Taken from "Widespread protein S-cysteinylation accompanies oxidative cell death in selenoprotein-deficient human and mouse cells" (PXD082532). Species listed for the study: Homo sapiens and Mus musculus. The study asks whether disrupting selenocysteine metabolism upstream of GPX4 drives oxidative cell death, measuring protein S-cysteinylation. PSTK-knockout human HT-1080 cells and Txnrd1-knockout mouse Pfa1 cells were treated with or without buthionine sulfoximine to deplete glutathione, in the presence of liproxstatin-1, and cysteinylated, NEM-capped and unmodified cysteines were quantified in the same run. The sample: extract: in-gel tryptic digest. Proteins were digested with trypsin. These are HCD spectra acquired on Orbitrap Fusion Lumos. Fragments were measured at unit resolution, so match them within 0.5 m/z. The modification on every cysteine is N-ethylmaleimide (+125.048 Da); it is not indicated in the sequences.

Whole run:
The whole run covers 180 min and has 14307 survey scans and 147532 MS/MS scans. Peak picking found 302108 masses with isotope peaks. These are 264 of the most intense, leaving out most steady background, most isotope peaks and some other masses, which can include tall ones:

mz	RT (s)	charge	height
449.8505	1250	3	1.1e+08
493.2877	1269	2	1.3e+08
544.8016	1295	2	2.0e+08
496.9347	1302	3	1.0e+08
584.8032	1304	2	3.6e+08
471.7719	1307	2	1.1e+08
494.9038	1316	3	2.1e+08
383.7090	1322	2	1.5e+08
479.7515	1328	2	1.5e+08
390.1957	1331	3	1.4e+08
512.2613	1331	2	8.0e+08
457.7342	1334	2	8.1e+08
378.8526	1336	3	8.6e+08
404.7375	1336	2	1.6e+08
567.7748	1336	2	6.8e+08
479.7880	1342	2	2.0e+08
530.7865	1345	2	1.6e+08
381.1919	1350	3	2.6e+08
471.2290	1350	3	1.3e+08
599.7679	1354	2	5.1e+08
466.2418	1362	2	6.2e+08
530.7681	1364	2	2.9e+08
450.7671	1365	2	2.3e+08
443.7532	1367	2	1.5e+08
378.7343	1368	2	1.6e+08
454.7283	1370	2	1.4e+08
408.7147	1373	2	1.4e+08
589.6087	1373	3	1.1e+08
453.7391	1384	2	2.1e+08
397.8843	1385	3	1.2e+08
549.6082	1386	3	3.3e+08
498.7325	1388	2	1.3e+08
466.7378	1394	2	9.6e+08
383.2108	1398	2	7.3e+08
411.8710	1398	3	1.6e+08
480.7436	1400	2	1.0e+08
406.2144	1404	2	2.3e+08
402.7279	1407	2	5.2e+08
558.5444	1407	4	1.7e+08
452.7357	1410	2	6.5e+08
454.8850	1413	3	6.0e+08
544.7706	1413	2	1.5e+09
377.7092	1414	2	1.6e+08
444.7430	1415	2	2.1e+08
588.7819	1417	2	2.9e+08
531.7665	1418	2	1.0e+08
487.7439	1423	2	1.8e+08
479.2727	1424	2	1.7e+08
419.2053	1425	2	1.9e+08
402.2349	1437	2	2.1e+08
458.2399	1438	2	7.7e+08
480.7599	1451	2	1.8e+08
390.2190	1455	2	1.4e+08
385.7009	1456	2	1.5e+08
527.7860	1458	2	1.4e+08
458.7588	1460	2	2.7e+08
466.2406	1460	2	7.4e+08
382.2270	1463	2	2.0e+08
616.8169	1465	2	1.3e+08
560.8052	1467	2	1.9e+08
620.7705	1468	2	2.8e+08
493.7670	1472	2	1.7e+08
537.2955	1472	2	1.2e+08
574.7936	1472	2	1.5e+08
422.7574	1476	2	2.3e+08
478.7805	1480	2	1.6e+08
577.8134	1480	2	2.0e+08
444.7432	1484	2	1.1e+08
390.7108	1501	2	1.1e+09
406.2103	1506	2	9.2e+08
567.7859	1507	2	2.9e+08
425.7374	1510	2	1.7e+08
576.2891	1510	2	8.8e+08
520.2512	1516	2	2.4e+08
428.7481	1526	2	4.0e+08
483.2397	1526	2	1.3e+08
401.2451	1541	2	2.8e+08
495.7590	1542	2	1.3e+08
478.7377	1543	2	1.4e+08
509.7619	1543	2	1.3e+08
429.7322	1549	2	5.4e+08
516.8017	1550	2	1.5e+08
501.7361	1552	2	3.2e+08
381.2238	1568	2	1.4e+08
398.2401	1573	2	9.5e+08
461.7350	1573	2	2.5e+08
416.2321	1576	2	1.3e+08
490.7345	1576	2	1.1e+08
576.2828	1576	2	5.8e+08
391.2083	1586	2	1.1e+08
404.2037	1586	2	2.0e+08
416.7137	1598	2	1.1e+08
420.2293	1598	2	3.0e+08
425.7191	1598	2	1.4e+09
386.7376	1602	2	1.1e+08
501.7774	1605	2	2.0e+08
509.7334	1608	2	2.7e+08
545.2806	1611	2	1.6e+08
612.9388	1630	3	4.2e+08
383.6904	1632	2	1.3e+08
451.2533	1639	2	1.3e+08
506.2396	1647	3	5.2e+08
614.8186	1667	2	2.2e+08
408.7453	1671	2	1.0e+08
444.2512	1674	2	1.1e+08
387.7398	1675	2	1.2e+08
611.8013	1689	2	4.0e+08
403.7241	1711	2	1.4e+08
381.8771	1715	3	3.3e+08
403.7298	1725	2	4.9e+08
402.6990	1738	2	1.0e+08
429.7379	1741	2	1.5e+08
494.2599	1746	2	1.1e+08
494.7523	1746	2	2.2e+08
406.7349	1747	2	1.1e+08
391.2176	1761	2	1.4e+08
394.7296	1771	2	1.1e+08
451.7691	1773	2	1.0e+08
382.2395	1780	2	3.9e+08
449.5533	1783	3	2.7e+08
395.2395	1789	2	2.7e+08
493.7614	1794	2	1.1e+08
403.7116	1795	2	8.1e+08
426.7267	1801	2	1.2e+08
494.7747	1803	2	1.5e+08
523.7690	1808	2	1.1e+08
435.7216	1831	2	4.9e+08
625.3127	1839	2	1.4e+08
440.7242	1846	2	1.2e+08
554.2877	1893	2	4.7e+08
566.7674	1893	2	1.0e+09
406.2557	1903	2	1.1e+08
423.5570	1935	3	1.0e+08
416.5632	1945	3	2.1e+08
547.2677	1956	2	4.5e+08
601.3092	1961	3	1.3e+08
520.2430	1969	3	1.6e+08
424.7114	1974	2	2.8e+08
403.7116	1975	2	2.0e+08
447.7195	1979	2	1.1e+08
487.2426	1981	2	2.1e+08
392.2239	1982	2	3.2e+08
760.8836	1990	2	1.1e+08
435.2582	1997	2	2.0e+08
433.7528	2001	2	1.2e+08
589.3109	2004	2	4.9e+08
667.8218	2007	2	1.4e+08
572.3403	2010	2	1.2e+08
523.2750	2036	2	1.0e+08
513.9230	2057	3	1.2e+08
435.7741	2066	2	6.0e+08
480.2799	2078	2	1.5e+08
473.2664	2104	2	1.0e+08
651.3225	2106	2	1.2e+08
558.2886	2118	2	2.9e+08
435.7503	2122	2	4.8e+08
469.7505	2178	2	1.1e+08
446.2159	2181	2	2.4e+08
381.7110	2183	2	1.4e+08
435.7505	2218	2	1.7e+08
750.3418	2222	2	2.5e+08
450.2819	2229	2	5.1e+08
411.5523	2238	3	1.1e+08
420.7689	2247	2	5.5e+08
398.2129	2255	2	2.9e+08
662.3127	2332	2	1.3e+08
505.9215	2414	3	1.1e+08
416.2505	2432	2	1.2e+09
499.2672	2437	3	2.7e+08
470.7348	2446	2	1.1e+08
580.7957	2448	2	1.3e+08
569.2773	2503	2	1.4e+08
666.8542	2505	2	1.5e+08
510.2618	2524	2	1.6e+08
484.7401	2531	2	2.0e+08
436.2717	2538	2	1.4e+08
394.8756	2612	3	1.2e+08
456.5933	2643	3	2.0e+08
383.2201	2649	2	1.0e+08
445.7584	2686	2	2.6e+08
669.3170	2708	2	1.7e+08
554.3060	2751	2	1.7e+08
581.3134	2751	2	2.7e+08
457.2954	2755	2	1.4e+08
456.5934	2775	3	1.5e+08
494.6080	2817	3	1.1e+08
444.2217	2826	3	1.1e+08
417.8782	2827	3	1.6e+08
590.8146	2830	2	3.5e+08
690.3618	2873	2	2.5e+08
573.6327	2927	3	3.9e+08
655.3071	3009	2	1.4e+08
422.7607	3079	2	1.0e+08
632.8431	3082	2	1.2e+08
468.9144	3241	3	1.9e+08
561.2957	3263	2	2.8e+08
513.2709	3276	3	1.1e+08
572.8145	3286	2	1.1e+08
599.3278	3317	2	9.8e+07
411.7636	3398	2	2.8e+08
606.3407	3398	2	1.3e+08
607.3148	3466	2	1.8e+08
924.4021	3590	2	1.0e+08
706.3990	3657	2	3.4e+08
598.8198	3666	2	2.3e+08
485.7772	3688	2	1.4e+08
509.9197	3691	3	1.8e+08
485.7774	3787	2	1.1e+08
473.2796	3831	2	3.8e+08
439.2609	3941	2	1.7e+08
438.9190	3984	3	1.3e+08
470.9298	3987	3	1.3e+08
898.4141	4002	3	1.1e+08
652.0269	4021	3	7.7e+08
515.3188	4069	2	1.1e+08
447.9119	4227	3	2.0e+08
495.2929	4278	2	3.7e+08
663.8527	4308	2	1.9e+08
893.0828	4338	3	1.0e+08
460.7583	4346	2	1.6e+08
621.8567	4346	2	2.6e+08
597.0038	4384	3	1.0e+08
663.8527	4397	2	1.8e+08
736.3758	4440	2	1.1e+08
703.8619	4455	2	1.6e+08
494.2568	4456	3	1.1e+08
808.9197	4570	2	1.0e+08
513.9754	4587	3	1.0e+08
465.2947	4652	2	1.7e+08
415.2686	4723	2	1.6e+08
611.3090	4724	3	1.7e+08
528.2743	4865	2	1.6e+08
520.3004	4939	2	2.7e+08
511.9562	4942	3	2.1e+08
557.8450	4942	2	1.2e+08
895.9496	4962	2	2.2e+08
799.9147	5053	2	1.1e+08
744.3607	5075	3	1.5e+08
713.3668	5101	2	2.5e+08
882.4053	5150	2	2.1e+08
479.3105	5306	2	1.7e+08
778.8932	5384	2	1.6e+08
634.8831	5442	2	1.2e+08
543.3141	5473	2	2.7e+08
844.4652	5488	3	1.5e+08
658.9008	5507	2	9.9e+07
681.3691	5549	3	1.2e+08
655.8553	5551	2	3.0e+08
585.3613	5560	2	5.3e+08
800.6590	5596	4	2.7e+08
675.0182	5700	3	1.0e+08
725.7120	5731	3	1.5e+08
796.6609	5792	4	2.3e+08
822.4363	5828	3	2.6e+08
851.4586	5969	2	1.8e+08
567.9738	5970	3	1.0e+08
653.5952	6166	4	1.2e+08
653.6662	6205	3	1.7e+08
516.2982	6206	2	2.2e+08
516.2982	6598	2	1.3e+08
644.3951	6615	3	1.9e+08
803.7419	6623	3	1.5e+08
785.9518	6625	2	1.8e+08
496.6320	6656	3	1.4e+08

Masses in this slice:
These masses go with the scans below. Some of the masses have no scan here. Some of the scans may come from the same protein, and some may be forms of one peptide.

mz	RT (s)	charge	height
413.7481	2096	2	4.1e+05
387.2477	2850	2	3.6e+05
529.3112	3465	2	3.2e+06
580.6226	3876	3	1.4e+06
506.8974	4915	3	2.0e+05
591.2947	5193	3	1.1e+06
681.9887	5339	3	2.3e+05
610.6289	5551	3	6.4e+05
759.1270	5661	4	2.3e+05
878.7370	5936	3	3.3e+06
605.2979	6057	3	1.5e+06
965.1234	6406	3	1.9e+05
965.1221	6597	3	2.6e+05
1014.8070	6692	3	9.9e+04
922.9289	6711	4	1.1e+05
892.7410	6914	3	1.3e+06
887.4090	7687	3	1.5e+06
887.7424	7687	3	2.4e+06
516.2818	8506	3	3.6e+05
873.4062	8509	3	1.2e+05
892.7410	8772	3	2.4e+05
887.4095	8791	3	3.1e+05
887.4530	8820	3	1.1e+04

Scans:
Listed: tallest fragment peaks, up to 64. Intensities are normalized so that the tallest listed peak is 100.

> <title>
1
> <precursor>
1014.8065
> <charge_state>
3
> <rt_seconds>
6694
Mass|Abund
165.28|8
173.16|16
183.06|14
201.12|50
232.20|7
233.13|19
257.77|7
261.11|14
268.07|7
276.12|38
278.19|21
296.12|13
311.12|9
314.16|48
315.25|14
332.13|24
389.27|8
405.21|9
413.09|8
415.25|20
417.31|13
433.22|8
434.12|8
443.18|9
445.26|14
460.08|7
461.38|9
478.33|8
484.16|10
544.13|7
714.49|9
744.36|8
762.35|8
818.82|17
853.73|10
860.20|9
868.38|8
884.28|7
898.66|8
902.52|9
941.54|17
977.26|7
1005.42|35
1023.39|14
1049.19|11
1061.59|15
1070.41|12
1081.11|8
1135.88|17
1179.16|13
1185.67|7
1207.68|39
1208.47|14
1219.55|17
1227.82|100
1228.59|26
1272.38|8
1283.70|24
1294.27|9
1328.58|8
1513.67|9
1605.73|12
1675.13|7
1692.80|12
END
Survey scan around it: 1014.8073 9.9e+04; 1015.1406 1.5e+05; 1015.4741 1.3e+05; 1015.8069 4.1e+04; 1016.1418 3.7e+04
Labelled peaks: 278.19 y2 | 478.33 y4 | 941.54 y8 | 1070.41 y9 | 1207.68 y10 | 1605.73 y13 | 1692.80 y14 | 977.26 y16 2+ | 1005.42 y17 2+ | 1135.88 y19 2+ | 1179.16 y20 2+ | 1227.82 y21 2+ | 818.82 y21 3+ | 201.12 b2 | 314.16 b3 | 261.11 y2-NH3 | 183.06 b2-H2O | 296.12 b3-H2O | 443.18 b4-H2O | 173.16 a2 | 902.52 b8-H2O or y15-H2O 2+
Ranking:
- EALFQPSFLGMESCGIHETTFNSIMK | 99%

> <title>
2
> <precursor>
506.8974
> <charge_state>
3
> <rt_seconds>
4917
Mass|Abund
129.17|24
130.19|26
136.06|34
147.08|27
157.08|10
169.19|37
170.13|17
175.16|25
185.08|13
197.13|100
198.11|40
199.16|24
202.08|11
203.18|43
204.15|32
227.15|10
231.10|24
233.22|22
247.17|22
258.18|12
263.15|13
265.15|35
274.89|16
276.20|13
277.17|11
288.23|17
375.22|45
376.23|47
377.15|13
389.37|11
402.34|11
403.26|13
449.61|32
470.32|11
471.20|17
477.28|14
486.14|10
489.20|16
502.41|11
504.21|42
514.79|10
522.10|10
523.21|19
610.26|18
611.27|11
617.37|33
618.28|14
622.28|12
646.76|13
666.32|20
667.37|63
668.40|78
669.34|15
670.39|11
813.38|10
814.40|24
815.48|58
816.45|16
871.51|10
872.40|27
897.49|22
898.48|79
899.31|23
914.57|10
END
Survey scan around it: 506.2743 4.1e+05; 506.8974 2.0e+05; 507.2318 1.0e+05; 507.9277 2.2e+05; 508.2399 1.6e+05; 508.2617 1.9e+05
Labelled peaks: -
Ranking: unknown

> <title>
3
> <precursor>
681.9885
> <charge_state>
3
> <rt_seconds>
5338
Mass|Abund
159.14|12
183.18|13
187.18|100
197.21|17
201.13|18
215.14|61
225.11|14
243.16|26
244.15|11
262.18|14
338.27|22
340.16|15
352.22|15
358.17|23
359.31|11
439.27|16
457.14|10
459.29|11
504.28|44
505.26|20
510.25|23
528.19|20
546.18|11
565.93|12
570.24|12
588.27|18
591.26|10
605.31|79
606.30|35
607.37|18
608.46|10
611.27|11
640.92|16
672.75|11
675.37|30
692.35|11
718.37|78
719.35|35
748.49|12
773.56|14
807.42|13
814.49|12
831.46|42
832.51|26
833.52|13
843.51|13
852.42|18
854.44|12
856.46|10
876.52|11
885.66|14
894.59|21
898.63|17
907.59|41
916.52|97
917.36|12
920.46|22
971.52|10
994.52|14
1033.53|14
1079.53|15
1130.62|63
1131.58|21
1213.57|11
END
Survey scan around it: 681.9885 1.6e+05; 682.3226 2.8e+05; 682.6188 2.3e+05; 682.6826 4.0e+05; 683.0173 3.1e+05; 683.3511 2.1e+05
Labelled peaks: -
Ranking: no peptide assigned

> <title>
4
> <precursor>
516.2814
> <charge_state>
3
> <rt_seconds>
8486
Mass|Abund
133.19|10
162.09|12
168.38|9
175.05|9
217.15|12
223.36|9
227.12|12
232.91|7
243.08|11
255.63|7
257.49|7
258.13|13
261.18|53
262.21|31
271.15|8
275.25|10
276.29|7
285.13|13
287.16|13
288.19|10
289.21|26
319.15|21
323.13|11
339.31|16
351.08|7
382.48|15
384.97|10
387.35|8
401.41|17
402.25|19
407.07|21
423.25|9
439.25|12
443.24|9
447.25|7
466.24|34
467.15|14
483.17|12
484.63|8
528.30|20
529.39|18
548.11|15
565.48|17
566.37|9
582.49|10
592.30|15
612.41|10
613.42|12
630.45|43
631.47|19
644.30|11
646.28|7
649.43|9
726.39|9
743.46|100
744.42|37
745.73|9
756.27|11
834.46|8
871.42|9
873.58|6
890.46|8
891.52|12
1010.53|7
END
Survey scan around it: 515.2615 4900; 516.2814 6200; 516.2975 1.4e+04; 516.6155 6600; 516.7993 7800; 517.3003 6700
Labelled peaks: -
Ranking: no reliable match

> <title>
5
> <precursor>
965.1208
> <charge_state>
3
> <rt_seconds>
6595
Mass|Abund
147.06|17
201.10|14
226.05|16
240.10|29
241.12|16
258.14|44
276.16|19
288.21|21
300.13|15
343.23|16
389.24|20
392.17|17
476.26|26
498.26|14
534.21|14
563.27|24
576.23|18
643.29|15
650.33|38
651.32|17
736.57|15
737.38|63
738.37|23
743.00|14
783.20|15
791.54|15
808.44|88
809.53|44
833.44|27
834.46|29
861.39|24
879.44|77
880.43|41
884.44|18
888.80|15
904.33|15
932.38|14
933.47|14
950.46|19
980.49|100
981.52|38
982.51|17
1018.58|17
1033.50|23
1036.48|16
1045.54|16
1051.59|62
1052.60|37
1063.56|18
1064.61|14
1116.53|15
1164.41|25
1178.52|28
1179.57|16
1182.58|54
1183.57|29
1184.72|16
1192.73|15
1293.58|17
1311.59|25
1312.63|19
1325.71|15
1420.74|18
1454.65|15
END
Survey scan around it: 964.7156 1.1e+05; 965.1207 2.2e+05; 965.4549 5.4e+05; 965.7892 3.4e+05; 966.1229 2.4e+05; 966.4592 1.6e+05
Labelled peaks: 147.06 y1 | 276.16 y2 | 389.24 y3 | 476.26 y4 | 563.27 y5 | 650.33 y6 | 737.38 y7 | 808.44 y8 | 879.44 y9 | 980.49 y10 | 1051.59 y11 | 258.14 b2 | 300.13 b4 2+ | 861.39 b6 | 932.38 b7 | 1045.54 b8 | 783.20 b12 2+ | 240.10 b2-H2O | 343.23 a3 | 833.44 a6 | 1033.50 y11-H2O or b17-H2O 2+ | 651.32 y6 M+1 | 738.37 y7 M+1 | 809.53 y8 M+1 | 880.43 y9 M+1 | 981.52 y10 M+1 | 1052.60 y11 M+1
Ranking:
- EKLCYVALDFEQEM(ox)ATAASSSSLEK via the M+2 peak | 99%

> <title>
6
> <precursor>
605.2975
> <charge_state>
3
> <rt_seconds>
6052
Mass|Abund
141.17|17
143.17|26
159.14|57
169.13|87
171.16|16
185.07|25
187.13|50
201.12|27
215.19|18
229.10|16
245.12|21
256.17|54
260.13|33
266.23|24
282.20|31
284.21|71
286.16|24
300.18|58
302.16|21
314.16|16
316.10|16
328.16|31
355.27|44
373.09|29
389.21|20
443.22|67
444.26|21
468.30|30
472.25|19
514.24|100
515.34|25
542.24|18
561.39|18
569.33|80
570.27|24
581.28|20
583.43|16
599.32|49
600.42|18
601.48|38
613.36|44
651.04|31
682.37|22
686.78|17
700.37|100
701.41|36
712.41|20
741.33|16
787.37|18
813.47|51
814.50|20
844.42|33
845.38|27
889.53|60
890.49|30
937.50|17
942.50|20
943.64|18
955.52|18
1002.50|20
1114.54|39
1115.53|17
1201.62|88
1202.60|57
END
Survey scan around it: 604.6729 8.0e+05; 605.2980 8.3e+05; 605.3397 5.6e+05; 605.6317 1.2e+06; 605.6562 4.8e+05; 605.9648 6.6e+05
Labelled peaks: 284.21 y2 | 355.27 y3 | 468.30 y4 | 569.33 y5 | 813.47 y7 | 942.50 y8 | 472.25 y8 2+ | 1201.62 y11 | 601.48 y11 2+ | 651.04 y12 2+ | 686.78 y13 2+ | 328.16 b2 | 443.22 b3 | 514.24 b4 | 613.36 b5 | 266.23 y2-H2O | 300.18 a2 | 682.37 b6-H2O or y6-H2O | 700.37 y6 or b6 | 1114.54 y10 or b10 | 599.32 precursor-H2O 3+ | 159.14 immonium W | 444.26 b3 M+1 | 515.34 b4 M+1 | 570.27 y5 M+1 | 814.50 y7 M+1 | 1202.60 y11 M+1
Ranking:
- (ac)-VWDAVSGDELMTLAHK | 90%

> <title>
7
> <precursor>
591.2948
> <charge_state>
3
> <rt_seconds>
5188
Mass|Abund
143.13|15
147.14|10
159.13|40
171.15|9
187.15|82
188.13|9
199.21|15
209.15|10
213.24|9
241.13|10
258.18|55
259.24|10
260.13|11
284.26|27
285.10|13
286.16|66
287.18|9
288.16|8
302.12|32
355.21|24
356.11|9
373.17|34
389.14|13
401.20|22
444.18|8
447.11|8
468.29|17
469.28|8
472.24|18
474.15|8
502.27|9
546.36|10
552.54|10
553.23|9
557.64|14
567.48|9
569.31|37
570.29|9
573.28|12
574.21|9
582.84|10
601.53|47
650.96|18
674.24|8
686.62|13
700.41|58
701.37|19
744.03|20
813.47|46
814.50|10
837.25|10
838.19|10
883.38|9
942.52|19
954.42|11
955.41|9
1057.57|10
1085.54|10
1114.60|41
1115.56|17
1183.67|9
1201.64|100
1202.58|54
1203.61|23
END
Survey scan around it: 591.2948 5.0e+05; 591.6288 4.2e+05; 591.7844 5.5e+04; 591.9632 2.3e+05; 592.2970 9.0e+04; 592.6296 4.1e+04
Compared with scan 6, the neutral mass is about 42.01 Da lighter. Recurring here: that scan's y4, y5, y7, y8, y11, y11 2+, y12 2+ and y13 2+. Moved by the same mass: that scan's b2 to 286.16, b3 to 401.20, b4 to 472.24.
Labelled peaks: 147.14 y1 | 284.26 y2 | 355.21 y3 | 468.29 y4 | 569.31 y5 | 700.41 y6 | 813.47 y7 | 942.52 y8 | 1057.57 y9 | 1114.60 y10 | 1201.64 y11 | 601.53 y11 2+ | 650.96 y12 2+ | 686.62 y13 2+ | 744.03 y14 2+ | 837.25 y15 2+ | 286.16 b2 | 401.20 b3 | 472.24 b4 | 258.18 a2 | 373.17 a3 | 444.18 a4 | 159.13 immonium W | 570.29 y5 M+1 | 701.37 y6 M+1 | 814.50 y7 M+1 | 1115.56 y10 M+1 | 1202.58 y11 M+1
Ranking:
- VWDAVSGDELMTLAHK | 99%

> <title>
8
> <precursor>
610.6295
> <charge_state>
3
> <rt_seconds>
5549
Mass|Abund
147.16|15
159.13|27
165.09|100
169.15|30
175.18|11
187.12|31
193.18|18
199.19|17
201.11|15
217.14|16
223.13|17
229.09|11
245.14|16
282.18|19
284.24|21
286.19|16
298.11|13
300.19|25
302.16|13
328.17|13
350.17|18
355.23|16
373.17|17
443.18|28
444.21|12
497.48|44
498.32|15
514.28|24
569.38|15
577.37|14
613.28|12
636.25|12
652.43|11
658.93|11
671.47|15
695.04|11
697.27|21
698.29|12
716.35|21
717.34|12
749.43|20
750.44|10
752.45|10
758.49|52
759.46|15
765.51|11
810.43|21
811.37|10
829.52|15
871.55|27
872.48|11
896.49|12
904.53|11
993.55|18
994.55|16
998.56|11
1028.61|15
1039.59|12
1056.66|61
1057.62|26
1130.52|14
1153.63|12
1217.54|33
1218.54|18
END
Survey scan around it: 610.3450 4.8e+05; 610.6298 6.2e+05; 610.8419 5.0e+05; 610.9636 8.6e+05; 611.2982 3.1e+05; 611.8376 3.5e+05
Compared with scan 6, the neutral mass is about 16.00 Da heavier. Shared peaks include scan 6's b2, b3, b4, b5, y2, y3 and y5. Moved by the same mass, divided by the ion's charge: scan 6's y7 to 829.52, y11 to 1217.54, y12 2+ to 658.93.
Labelled peaks: 147.16 y1 | 284.24 y2 | 355.23 y3 | 569.38 y5 | 716.35 y6 | 829.52 y7 | 1130.52 y10 | 1217.54 y11 | 658.93 y12 2+ | 328.17 b2 | 443.18 b3 | 514.28 b4 | 613.28 b5 | 300.19 a2 | 159.13 immonium W | 717.34 y6 M+1 | 1218.54 y11 M+1
Ranking:
- (ac)-VWDAVSGDELM(ox)TLAHK | 90%

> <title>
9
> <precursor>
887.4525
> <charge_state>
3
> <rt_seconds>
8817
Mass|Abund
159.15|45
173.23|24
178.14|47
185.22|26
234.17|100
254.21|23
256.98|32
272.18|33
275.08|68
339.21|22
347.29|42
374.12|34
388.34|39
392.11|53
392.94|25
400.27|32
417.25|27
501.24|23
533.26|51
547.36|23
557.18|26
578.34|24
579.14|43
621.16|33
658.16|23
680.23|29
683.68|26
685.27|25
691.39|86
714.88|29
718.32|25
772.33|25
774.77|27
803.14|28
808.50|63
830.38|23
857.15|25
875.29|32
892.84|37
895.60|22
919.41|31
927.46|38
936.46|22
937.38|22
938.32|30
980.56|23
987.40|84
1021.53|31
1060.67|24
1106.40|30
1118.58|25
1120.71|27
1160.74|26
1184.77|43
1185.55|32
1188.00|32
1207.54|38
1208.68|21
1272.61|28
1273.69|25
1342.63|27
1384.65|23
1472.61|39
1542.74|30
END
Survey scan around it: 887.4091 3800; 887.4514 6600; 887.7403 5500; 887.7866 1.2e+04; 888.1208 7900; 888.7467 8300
Labelled peaks: 234.17 y2 | 347.29 y3 | 533.26 y4 | 680.23 y5 | 808.50 y6 | 936.46 y7 | 1384.65 y11 | 1542.74 y13 | 772.33 y13 2+ | 392.11 b3 | 578.34 b4 | 691.39 b5 | 1118.58 b10 | 927.46 b17 2+ | 275.08 b2-H2O | 374.12 b3-H2O | 178.14 a1 | 1184.77 y9 or y21 2+ | 159.15 immonium W
Ranking:
- (ac)-YSVWIGGSILASLSTFQQM(ox)WISK | 85%

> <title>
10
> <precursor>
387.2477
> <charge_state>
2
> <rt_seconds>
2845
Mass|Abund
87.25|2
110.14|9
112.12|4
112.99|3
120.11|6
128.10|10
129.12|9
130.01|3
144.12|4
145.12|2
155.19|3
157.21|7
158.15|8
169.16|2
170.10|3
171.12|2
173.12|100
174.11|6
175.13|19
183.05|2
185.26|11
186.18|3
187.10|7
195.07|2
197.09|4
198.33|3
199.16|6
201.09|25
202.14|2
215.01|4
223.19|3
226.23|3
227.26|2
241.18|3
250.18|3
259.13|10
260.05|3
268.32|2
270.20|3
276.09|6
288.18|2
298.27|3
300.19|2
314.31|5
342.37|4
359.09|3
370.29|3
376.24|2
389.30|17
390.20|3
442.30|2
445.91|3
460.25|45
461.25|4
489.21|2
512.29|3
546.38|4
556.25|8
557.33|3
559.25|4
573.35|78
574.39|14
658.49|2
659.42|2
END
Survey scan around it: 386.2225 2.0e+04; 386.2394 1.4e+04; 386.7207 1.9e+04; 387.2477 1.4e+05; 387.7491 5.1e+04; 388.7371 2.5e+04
Labelled peaks: 175.13 y1 | 276.09 y2 | 389.30 y3 | 460.25 y4 | 573.35 y5 | 201.09 b2 | 259.13 y2-NH3 | 442.30 y4-H2O | 183.05 b2-H2O | 173.12 a2 | 390.20 y3 M+1 | 461.25 y4 M+1 | 574.39 y5 M+1
Ranking:
- SLLAITR | 25%
- SIIALTR | 25%
- SLIALTR | 25%
- SLLALTR | 25%
Mass alone cannot separate the I and L versions.

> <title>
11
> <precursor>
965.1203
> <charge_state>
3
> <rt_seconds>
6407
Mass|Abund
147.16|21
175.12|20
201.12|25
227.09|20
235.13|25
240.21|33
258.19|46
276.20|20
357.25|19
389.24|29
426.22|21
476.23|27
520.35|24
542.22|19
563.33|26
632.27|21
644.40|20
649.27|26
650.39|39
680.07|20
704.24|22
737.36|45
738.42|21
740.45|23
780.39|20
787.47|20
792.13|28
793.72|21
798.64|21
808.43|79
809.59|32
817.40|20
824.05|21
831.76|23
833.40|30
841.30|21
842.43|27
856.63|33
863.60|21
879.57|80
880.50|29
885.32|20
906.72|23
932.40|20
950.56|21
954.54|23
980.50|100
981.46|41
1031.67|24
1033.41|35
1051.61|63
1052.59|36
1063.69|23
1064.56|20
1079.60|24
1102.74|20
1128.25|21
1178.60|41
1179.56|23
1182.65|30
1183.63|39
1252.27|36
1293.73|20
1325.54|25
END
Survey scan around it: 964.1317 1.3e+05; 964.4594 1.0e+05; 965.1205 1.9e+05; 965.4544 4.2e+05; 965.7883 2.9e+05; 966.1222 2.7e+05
Labelled peaks: 147.16 y1 | 276.20 y2 | 389.24 y3 | 476.23 y4 | 563.33 y5 | 650.39 y6 | 737.36 y7 | 808.43 y8 | 879.57 y9 | 980.50 y10 | 1051.61 y11 | 258.19 b2 | 932.40 b7 | 1252.27 b22 2+ | 240.21 b2-H2O | 833.40 a6 | 738.42 y7 M+1 | 809.59 y8 M+1 | 880.50 y9 M+1 | 981.46 y10 M+1 | 1052.59 y11 M+1
Ranking:
- EKLCYVALDFEQEM(ox)ATAASSSSLEK via the M+2 peak | 98%

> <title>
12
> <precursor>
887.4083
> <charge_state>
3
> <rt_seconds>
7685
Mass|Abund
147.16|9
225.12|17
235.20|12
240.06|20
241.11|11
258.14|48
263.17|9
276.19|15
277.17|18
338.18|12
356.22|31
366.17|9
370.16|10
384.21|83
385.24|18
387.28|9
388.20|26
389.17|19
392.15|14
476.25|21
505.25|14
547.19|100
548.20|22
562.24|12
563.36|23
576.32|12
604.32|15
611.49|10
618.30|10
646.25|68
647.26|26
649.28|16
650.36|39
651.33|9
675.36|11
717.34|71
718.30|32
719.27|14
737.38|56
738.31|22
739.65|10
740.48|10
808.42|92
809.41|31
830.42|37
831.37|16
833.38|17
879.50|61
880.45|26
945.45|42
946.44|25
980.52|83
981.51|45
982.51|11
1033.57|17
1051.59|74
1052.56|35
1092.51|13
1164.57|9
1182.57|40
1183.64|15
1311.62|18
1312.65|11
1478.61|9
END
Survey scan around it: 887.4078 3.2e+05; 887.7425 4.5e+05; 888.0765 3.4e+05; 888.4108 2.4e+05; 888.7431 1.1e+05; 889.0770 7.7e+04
Labelled peaks: 147.16 y1 | 276.19 y2 | 476.25 y4 | 563.36 y5 | 650.36 y6 | 737.38 y7 | 808.42 y8 | 879.50 y9 | 980.52 y10 | 1051.59 y11 | 1182.57 y12 | 1311.62 y13 | 384.21 b2 | 547.19 b3 | 646.25 b4 | 717.34 b5 | 830.42 b6 | 945.45 b7 | 1092.51 b8 | 611.49 b9 2+ | 675.36 b10 2+ | 1478.61 b11 | 258.14 y2-H2O | 1033.57 y11-H2O | 1164.57 y12-H2O | 366.17 b2-H2O | 356.22 a2 | 618.30 a4 | 385.24 b2 M+1 | 548.20 b3 M+1 | 647.26 b4 M+1 | 651.33 y6 M+1 | 718.30 b5 M+1 | 738.31 y7 M+1 | 809.41 y8 M+1 | 831.37 b6 M+1 | 880.45 y9 M+1 | 946.44 b7 M+1 | 981.51 y10 M+1 | 1052.56 y11 M+1 | 1183.64 y12 M+1 | 1312.65 y13 M+1
Ranking:
- (ac)-LCYVALDFEQEMATAASSSSLEK | 90%

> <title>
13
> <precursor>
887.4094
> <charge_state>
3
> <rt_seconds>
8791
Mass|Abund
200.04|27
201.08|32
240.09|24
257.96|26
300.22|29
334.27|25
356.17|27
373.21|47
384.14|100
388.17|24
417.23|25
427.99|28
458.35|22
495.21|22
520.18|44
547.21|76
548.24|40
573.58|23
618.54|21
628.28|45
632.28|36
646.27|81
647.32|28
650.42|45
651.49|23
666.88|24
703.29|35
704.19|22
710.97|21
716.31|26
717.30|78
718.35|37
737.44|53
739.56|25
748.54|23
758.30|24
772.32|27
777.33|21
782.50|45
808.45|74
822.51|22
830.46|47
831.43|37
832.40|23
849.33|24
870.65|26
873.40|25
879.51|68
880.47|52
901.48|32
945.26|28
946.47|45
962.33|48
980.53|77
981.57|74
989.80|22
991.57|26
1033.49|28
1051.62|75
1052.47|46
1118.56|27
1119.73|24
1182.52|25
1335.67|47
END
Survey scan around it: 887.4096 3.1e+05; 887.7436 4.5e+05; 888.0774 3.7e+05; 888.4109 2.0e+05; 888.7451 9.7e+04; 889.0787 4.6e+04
Same precursor as scan 12, but 18 min later. Recurring here: that scan's b6, y6, y7, y8, y9, y10, y11 and y12.
Labelled peaks: 650.42 y6 | 737.44 y7 | 808.45 y8 | 879.51 y9 | 980.53 y10 | 1051.62 y11 | 1182.52 y12 | 384.14 b2 | 547.21 b3 | 646.27 b4 | 717.30 b5 | 830.46 b6 | 962.33 b16 2+ | 458.35 y4-H2O | 628.28 b4-H2O | 356.17 a2 | 647.32 b4 M+1 | 651.49 y6 M+1 | 718.35 b5 M+1 | 1052.47 y11 M+1
Ranking:
- (ac)-LCYVALDFEQEMATAASSSSLEK | 90%

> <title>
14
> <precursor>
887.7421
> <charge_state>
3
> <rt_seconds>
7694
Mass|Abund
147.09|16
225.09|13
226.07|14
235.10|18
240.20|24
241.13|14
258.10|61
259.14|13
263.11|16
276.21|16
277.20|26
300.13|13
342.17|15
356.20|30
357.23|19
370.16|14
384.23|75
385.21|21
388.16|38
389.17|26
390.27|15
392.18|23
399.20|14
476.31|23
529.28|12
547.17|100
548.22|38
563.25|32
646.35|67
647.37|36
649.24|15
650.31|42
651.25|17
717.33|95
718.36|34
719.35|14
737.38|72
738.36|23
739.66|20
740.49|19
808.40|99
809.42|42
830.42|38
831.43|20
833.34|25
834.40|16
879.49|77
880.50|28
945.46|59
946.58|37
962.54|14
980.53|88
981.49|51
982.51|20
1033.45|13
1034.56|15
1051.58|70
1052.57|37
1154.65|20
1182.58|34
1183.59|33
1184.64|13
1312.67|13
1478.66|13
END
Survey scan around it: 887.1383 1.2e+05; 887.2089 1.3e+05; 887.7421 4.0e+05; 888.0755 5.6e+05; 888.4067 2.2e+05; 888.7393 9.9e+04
Compared with scan 13, the neutral mass is about 1.00 Da heavier. Recurring here: scan 13's y6, y7, y8, y9, y10, y11 and y12.
Labelled peaks: 147.09 y1 | 276.21 y2 | 476.31 y4 | 563.25 y5 | 650.31 y6 | 737.38 y7 | 808.40 y8 | 879.49 y9 | 980.53 y10 | 1051.58 y11 | 1182.58 y12 | 962.54 y10-H2O | 1034.56 y11-NH3 | 651.25 y6 M+1 | 738.36 y7 M+1 | 809.42 y8 M+1 | 880.50 y9 M+1 | 981.49 y10 M+1 | 1052.57 y11 M+1
Ranking:
- (carb)-LCYVALDFEQEMATAASSSSLEK | 85%

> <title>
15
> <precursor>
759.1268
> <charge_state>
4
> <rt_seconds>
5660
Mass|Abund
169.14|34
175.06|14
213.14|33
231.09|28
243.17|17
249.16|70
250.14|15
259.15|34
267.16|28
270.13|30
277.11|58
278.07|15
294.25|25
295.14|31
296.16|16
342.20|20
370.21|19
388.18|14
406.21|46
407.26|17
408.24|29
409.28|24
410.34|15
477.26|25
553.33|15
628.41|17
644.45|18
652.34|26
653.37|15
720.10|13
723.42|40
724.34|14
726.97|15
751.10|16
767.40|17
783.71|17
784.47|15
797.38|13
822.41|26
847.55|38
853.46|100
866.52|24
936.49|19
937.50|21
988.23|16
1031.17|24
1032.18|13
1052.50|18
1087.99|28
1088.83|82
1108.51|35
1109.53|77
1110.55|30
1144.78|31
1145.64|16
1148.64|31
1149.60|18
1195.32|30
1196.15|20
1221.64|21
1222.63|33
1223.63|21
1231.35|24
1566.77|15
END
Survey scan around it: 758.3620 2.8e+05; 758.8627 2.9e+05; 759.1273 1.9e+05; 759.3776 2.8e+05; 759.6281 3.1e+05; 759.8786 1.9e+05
Labelled peaks: 294.25 y2 | 409.28 y3 | 652.34 y6 | 723.42 y7 | 822.41 y8 | 1031.17 y19 2+ | 1087.99 y20 2+ | 1144.78 y21 2+ | 1195.32 y22 2+ | 797.38 y22 3+ | 853.46 y24 3+ | 277.11 b2 | 406.21 b3 | 477.26 b4 | 1221.64 y23-H2O 2+ | 259.15 b2-H2O | 388.18 b3-H2O | 249.16 a2 | 783.71 y14 2+ or b15 2+ | 407.26 b3 M+1 | 724.34 y7 M+1
Ranking:
- (ac)-SFEAPATINSASLHPEKEFLVAGGEDFK | 85%

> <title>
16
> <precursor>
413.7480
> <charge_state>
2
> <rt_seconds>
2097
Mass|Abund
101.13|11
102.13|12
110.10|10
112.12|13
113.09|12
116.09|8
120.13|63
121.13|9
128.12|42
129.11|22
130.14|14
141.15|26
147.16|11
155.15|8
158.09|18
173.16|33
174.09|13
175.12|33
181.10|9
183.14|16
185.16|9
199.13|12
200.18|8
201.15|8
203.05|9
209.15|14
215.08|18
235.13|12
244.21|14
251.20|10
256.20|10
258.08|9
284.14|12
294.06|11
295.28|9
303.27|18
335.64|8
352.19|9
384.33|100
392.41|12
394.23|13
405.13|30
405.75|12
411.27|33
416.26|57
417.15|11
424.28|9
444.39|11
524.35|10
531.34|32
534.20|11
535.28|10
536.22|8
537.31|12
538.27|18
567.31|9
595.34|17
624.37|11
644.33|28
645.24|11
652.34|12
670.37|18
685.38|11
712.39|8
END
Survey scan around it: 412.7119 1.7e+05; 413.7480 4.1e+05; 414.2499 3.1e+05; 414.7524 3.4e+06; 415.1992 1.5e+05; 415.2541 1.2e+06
Labelled peaks: 175.12 y1 | 303.27 y3 | 416.26 y4 | 531.34 y5 | 644.33 y6 | 183.14 b1 | 411.27 b3 | 524.35 b4 | 595.34 b5 | 652.34 b6 | 158.09 y1-NH3 | 215.08 y2-NH3 | 394.23 b3-NH3 | 155.15 a1 | 417.15 y4 M+1 | 645.24 y6 M+1
Ranking:
- (+26)-RLDIAGR | 40%
- (+26)-RLDLAGR | 40%
- (+26)-RIDIAGR | 5%
Mass alone cannot separate the I and L versions.

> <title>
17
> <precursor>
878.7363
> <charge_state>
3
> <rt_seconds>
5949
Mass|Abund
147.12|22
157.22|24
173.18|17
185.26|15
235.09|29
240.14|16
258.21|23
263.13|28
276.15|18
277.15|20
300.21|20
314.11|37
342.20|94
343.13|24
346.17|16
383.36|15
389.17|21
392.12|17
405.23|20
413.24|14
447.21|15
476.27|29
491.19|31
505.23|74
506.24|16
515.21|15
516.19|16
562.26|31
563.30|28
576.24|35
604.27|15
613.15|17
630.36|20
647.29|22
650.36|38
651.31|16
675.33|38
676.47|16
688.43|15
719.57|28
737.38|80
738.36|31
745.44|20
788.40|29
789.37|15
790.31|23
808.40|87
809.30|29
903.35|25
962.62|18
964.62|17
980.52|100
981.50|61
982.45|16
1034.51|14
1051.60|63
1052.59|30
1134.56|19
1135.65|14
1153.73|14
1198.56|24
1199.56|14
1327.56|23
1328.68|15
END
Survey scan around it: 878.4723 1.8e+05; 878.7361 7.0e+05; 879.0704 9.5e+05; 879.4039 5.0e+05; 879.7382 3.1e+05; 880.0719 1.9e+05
Relative to scan 12, the neutral mass is about 26.02 Da lighter. Recurring here: that scan's y2, y4, y5, y6, y7, y8, y10 and y11.
Labelled peaks: 147.12 y1 | 276.15 y2 | 389.17 y3 | 476.27 y4 | 563.30 y5 | 650.36 y6 | 737.38 y7 | 808.40 y8 | 980.52 y10 | 1051.60 y11 | 1198.56 y12 | 1327.56 y13 | 342.20 b2 | 505.23 b3 | 604.27 b4 | 675.33 b5 | 788.40 b6 | 903.35 b7 | 1034.51 y11-NH3 | 314.11 a2 | 647.29 a5 | 506.24 b3 M+1 | 651.31 y6 M+1 | 676.47 b5 M+1 | 738.36 y7 M+1 | 789.37 b6 M+1 | 809.30 y8 M+1 | 981.50 y10 M+1 | 1052.59 y11 M+1 | 1199.56 y12 M+1 | 1328.68 y13 M+1
Ranking:
- LCYVALDFEQEM(ox)ATAASSSSLEK | 99%

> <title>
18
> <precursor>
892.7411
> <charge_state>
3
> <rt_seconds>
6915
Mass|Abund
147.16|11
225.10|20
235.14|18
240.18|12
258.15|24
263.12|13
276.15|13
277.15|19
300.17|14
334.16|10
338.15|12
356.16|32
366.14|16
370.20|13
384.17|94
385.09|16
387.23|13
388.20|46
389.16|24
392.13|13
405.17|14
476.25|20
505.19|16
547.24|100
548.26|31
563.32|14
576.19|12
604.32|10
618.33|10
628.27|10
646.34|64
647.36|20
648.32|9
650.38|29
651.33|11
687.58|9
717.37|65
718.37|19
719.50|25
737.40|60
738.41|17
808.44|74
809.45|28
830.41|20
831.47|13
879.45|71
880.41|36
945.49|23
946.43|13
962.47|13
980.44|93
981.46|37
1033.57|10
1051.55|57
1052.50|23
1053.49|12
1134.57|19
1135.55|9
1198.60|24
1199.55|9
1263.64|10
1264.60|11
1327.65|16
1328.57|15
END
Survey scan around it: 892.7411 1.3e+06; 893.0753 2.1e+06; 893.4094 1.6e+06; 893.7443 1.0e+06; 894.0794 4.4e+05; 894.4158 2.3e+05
Against scan 13, the neutral mass is about 16.00 Da heavier. The peaks in common include scan 13's b4, b5, b6, y6, y7, y8, y9 and y11. Shifted by that mass: scan 13's y12 to 1198.60.
Labelled peaks: 147.16 y1 | 276.15 y2 | 476.25 y4 | 563.32 y5 | 650.38 y6 | 737.40 y7 | 808.44 y8 | 879.45 y9 | 1051.55 y11 | 1198.60 y12 | 1327.65 y13 | 384.17 b2 | 547.24 b3 | 646.34 b4 | 717.37 b5 | 830.41 b6 | 945.49 b7 | 258.15 y2-H2O | 962.47 y10-H2O | 1033.57 y11-H2O | 366.14 b2-H2O | 628.27 b4-H2O | 356.16 a2 | 618.33 a4 | 719.50 y14-H2O 2+ or y7-H2O | 980.44 y10 or y18 2+ | 385.09 b2 M+1 | 548.26 b3 M+1 | 647.36 b4 M+1 | 651.33 y6 M+1 | 718.37 b5 M+1 | 738.41 y7 M+1 | 809.45 y8 M+1 | 831.47 b6 M+1 | 880.41 y9 M+1 | 946.43 b7 M+1 | 1052.50 y11 M+1 | 1199.55 y12 M+1 | 1328.57 y13 M+1
Ranking:
- (ac)-LCYVALDFEQEM(ox)ATAASSSSLEK | 90%

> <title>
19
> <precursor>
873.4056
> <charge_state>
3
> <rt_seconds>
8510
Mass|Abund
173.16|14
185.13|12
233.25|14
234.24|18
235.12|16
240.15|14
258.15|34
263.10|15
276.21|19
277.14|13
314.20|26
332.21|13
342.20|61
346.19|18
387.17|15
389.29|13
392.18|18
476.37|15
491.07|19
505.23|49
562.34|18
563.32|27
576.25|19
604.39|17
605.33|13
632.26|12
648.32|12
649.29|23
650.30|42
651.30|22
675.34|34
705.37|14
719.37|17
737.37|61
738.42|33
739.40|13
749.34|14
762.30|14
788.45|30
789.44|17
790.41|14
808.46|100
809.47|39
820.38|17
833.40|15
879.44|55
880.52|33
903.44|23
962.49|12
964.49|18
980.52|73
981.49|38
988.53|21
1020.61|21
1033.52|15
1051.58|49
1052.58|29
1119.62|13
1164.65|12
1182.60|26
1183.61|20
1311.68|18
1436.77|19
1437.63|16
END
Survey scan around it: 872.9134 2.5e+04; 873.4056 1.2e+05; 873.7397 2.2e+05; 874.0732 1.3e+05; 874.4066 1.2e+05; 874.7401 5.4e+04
Relative to scan 17, this peptide measures about 15.99 Da lighter. The peaks in common include that scan's y3, y4, y5, y6, y7, y8, y10 and y11. Moved by the same mass: that scan's y12 to 1182.60, y13 to 1311.68.
Labelled peaks: 276.21 y2 | 389.29 y3 | 476.37 y4 | 563.32 y5 | 650.30 y6 | 737.37 y7 | 808.46 y8 | 879.44 y9 | 980.52 y10 | 1051.58 y11 | 1182.60 y12 | 1311.68 y13 | 342.20 b2 | 505.23 b3 | 604.39 b4 | 675.34 b5 | 788.45 b6 | 903.44 b7 | 1436.77 b11 | 258.15 y2-H2O | 632.26 y6-H2O | 962.49 y10-H2O | 314.20 a2 | 1033.52 y11-H2O or b8-NH3 | 651.30 y6 M+1 | 738.42 y7 M+1 | 789.44 b6 M+1 | 809.47 y8 M+1 | 880.52 y9 M+1 | 981.49 y10 M+1 | 1052.58 y11 M+1 | 1183.61 y12 M+1 | 1437.63 b11 M+1
Ranking:
- LCYVALDFEQEMATAASSSSLEK | 99%

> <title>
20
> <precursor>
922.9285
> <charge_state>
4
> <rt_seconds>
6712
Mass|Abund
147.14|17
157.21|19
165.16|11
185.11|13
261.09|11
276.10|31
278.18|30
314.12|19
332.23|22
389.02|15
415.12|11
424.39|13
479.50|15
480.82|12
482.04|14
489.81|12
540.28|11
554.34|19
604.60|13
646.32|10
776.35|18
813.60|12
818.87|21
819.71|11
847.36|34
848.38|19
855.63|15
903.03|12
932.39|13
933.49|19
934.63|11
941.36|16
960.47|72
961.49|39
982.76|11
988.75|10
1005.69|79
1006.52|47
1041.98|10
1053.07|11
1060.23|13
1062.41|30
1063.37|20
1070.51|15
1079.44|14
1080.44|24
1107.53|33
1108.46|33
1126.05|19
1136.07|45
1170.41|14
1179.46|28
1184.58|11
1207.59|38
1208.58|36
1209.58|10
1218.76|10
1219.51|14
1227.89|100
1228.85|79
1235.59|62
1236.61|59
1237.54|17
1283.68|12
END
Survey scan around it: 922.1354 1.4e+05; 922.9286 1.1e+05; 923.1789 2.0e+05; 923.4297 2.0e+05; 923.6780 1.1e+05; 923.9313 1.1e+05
Labelled peaks: 147.14 y1 | 278.18 y2 | 941.36 y8 | 1070.51 y9 | 1207.59 y10 | 1235.59 y21 2+ | 415.12 b6 2+ | 933.49 b15 2+ | 261.09 y2-NH3 | 276.10 a2 | 1208.58 y10 M+1
Ranking:
- FRCPEALFQPSFLGM(ox)ESCGIHETTFNSIMK via the M+2 peak | 90%

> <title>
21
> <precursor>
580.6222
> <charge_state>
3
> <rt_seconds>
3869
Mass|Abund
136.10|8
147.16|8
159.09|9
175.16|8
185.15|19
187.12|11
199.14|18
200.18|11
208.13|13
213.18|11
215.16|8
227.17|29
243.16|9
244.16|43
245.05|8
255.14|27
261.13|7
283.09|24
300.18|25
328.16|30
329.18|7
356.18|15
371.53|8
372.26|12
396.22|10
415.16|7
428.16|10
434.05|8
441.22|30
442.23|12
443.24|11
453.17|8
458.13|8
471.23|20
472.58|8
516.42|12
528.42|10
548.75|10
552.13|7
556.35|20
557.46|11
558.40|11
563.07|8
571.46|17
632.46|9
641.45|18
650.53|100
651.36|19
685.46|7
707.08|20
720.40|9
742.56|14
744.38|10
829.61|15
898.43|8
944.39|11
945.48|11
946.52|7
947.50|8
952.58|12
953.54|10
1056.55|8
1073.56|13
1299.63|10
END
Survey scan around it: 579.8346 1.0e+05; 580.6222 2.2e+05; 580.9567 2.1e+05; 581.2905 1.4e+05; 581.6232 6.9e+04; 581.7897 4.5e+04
Labelled peaks: 147.16 y1 | 244.16 y2 | 372.26 y3 | 556.35 y5 | 685.46 y6 | 742.56 y7 | 829.61 y8 | 415.16 y8 2+ | 944.39 y9 | 472.58 y9 2+ | 1073.56 y10 | 1299.63 y12 | 650.53 y12 2+ | 434.05 y12 3+ | 707.08 y13 2+ | 328.16 b2 | 441.22 b3 | 227.17 y2-NH3 | 1056.55 y10-NH3 | 641.45 y12-H2O 2+ | 300.18 a2 | 528.42 b9 2+ or y10-H2O 2+ | 442.23 b3 M+1
Ranking:
- CVLPEEDSGELAKPK | 99%

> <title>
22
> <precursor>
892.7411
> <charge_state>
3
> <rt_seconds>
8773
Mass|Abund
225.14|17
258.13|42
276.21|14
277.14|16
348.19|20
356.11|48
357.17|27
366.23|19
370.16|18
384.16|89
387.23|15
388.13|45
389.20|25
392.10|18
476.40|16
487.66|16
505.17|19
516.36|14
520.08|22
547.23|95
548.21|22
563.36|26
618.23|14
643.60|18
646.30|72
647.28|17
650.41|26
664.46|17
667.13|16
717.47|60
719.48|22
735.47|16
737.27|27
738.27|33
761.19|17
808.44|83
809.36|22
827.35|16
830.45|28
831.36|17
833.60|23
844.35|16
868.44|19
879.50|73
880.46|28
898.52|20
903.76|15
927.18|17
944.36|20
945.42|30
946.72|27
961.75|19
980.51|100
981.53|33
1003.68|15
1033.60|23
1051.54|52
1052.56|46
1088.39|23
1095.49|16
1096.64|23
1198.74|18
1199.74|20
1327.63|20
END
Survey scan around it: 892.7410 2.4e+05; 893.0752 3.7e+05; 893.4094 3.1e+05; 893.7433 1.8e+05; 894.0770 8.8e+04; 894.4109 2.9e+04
The same precursor as scan 18, but 31 min later. Shared peaks include scan 18's y4, y5, y6, y7, y8, y9, y11 and y13.
Labelled peaks: 276.21 y2 | 476.40 y4 | 563.36 y5 | 650.41 y6 | 737.27 y7 | 808.44 y8 | 879.50 y9 | 980.51 y10 | 1051.54 y11 | 1327.63 y13 | 664.46 y13 2+ | 384.16 b2 | 547.23 b3 | 646.30 b4 | 717.47 b5 | 830.45 b6 | 945.42 b7 | 258.13 y2-H2O | 366.23 b2-H2O | 356.11 a2 | 719.48 y14-H2O 2+ or y7-H2O | 548.21 b3 M+1 | 647.28 b4 M+1 | 809.36 y8 M+1 | 831.36 b6 M+1 | 880.46 y9 M+1 | 981.53 y10 M+1
Ranking:
- (ac)-LCYVALDFEQEM(ox)ATAASSSSLEK | 90%

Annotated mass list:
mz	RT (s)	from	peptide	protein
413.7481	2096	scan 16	(+26)-RLDIAGR (I or L uncertain)	ACTG1 (or a close relative)
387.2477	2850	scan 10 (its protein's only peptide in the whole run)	SLLAITR (I or L uncertain)	ZNF200 (or a close relative) (rests on one peptide)
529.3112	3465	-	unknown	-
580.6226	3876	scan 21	CVLPEEDSGELAKPK	STRAP
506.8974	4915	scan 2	unknown	-
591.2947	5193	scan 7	VWDAVSGDELMTLAHK	STRAP
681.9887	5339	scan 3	unknown	-
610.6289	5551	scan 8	(ac)-VWDAVSGDELM(ox)TLAHK	STRAP
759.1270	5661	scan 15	(ac)-SFEAPATINSASLHPEKEFLVAGGEDFK	STRAP
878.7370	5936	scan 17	LCYVALDFEQEM(ox)ATAASSSSLEK	ACTG1 (or a close relative)
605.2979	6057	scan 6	(ac)-VWDAVSGDELMTLAHK	STRAP
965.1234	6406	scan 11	EKLCYVALDFEQEM(ox)ATAASSSSLEK via the M+2 peak	ACTG1 (or a close relative)
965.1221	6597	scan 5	EKLCYVALDFEQEM(ox)ATAASSSSLEK via the M+2 peak	ACTG1 (or a close relative)
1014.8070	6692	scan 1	EALFQPSFLGMESCGIHETTFNSIMK	ACTG1 (or a close relative)
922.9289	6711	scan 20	FRCPEALFQPSFLGM(ox)ESCGIHETTFNSIMK via the M+2 peak	ACTG1 (or a close relative)
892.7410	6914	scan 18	(ac)-LCYVALDFEQEM(ox)ATAASSSSLEK	ACTG1 (or a close relative)
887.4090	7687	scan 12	(ac)-LCYVALDFEQEMATAASSSSLEK	ACTG1 (or a close relative)
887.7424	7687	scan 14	(carb)-LCYVALDFEQEMATAASSSSLEK	ACTG1 (or a close relative)
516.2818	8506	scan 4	unknown	-
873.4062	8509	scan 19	LCYVALDFEQEMATAASSSSLEK	ACTG1 (or a close relative)
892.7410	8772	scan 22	(ac)-LCYVALDFEQEM(ox)ATAASSSSLEK	ACTG1 (or a close relative)
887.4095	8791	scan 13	(ac)-LCYVALDFEQEMATAASSSSLEK	ACTG1 (or a close relative)
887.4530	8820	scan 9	(ac)-YSVWIGGSILASLSTFQQM(ox)WISK	ACTG1 (or a close relative)

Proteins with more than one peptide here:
- Scans 1, 5, 9, 11, 12, 13, 14, 16, 17, 18, 19, 20 and 22: 6 peptides of Actin, cytoplasmic 2 (ACTG1, P63261, Homo sapiens). These scans cover residues 177-183, 214-238, 255-284 and 337-359 of its 375 residues. Each could also come from a close relative.
- Scans 6, 7, 8, 15 and 21: 3 peptides of Serine-threonine kinase receptor-associated protein (STRAP, Q9Y3F4, Homo sapiens). These scans cover residues 85-100, 219-246 and 305-319 of its 350 residues.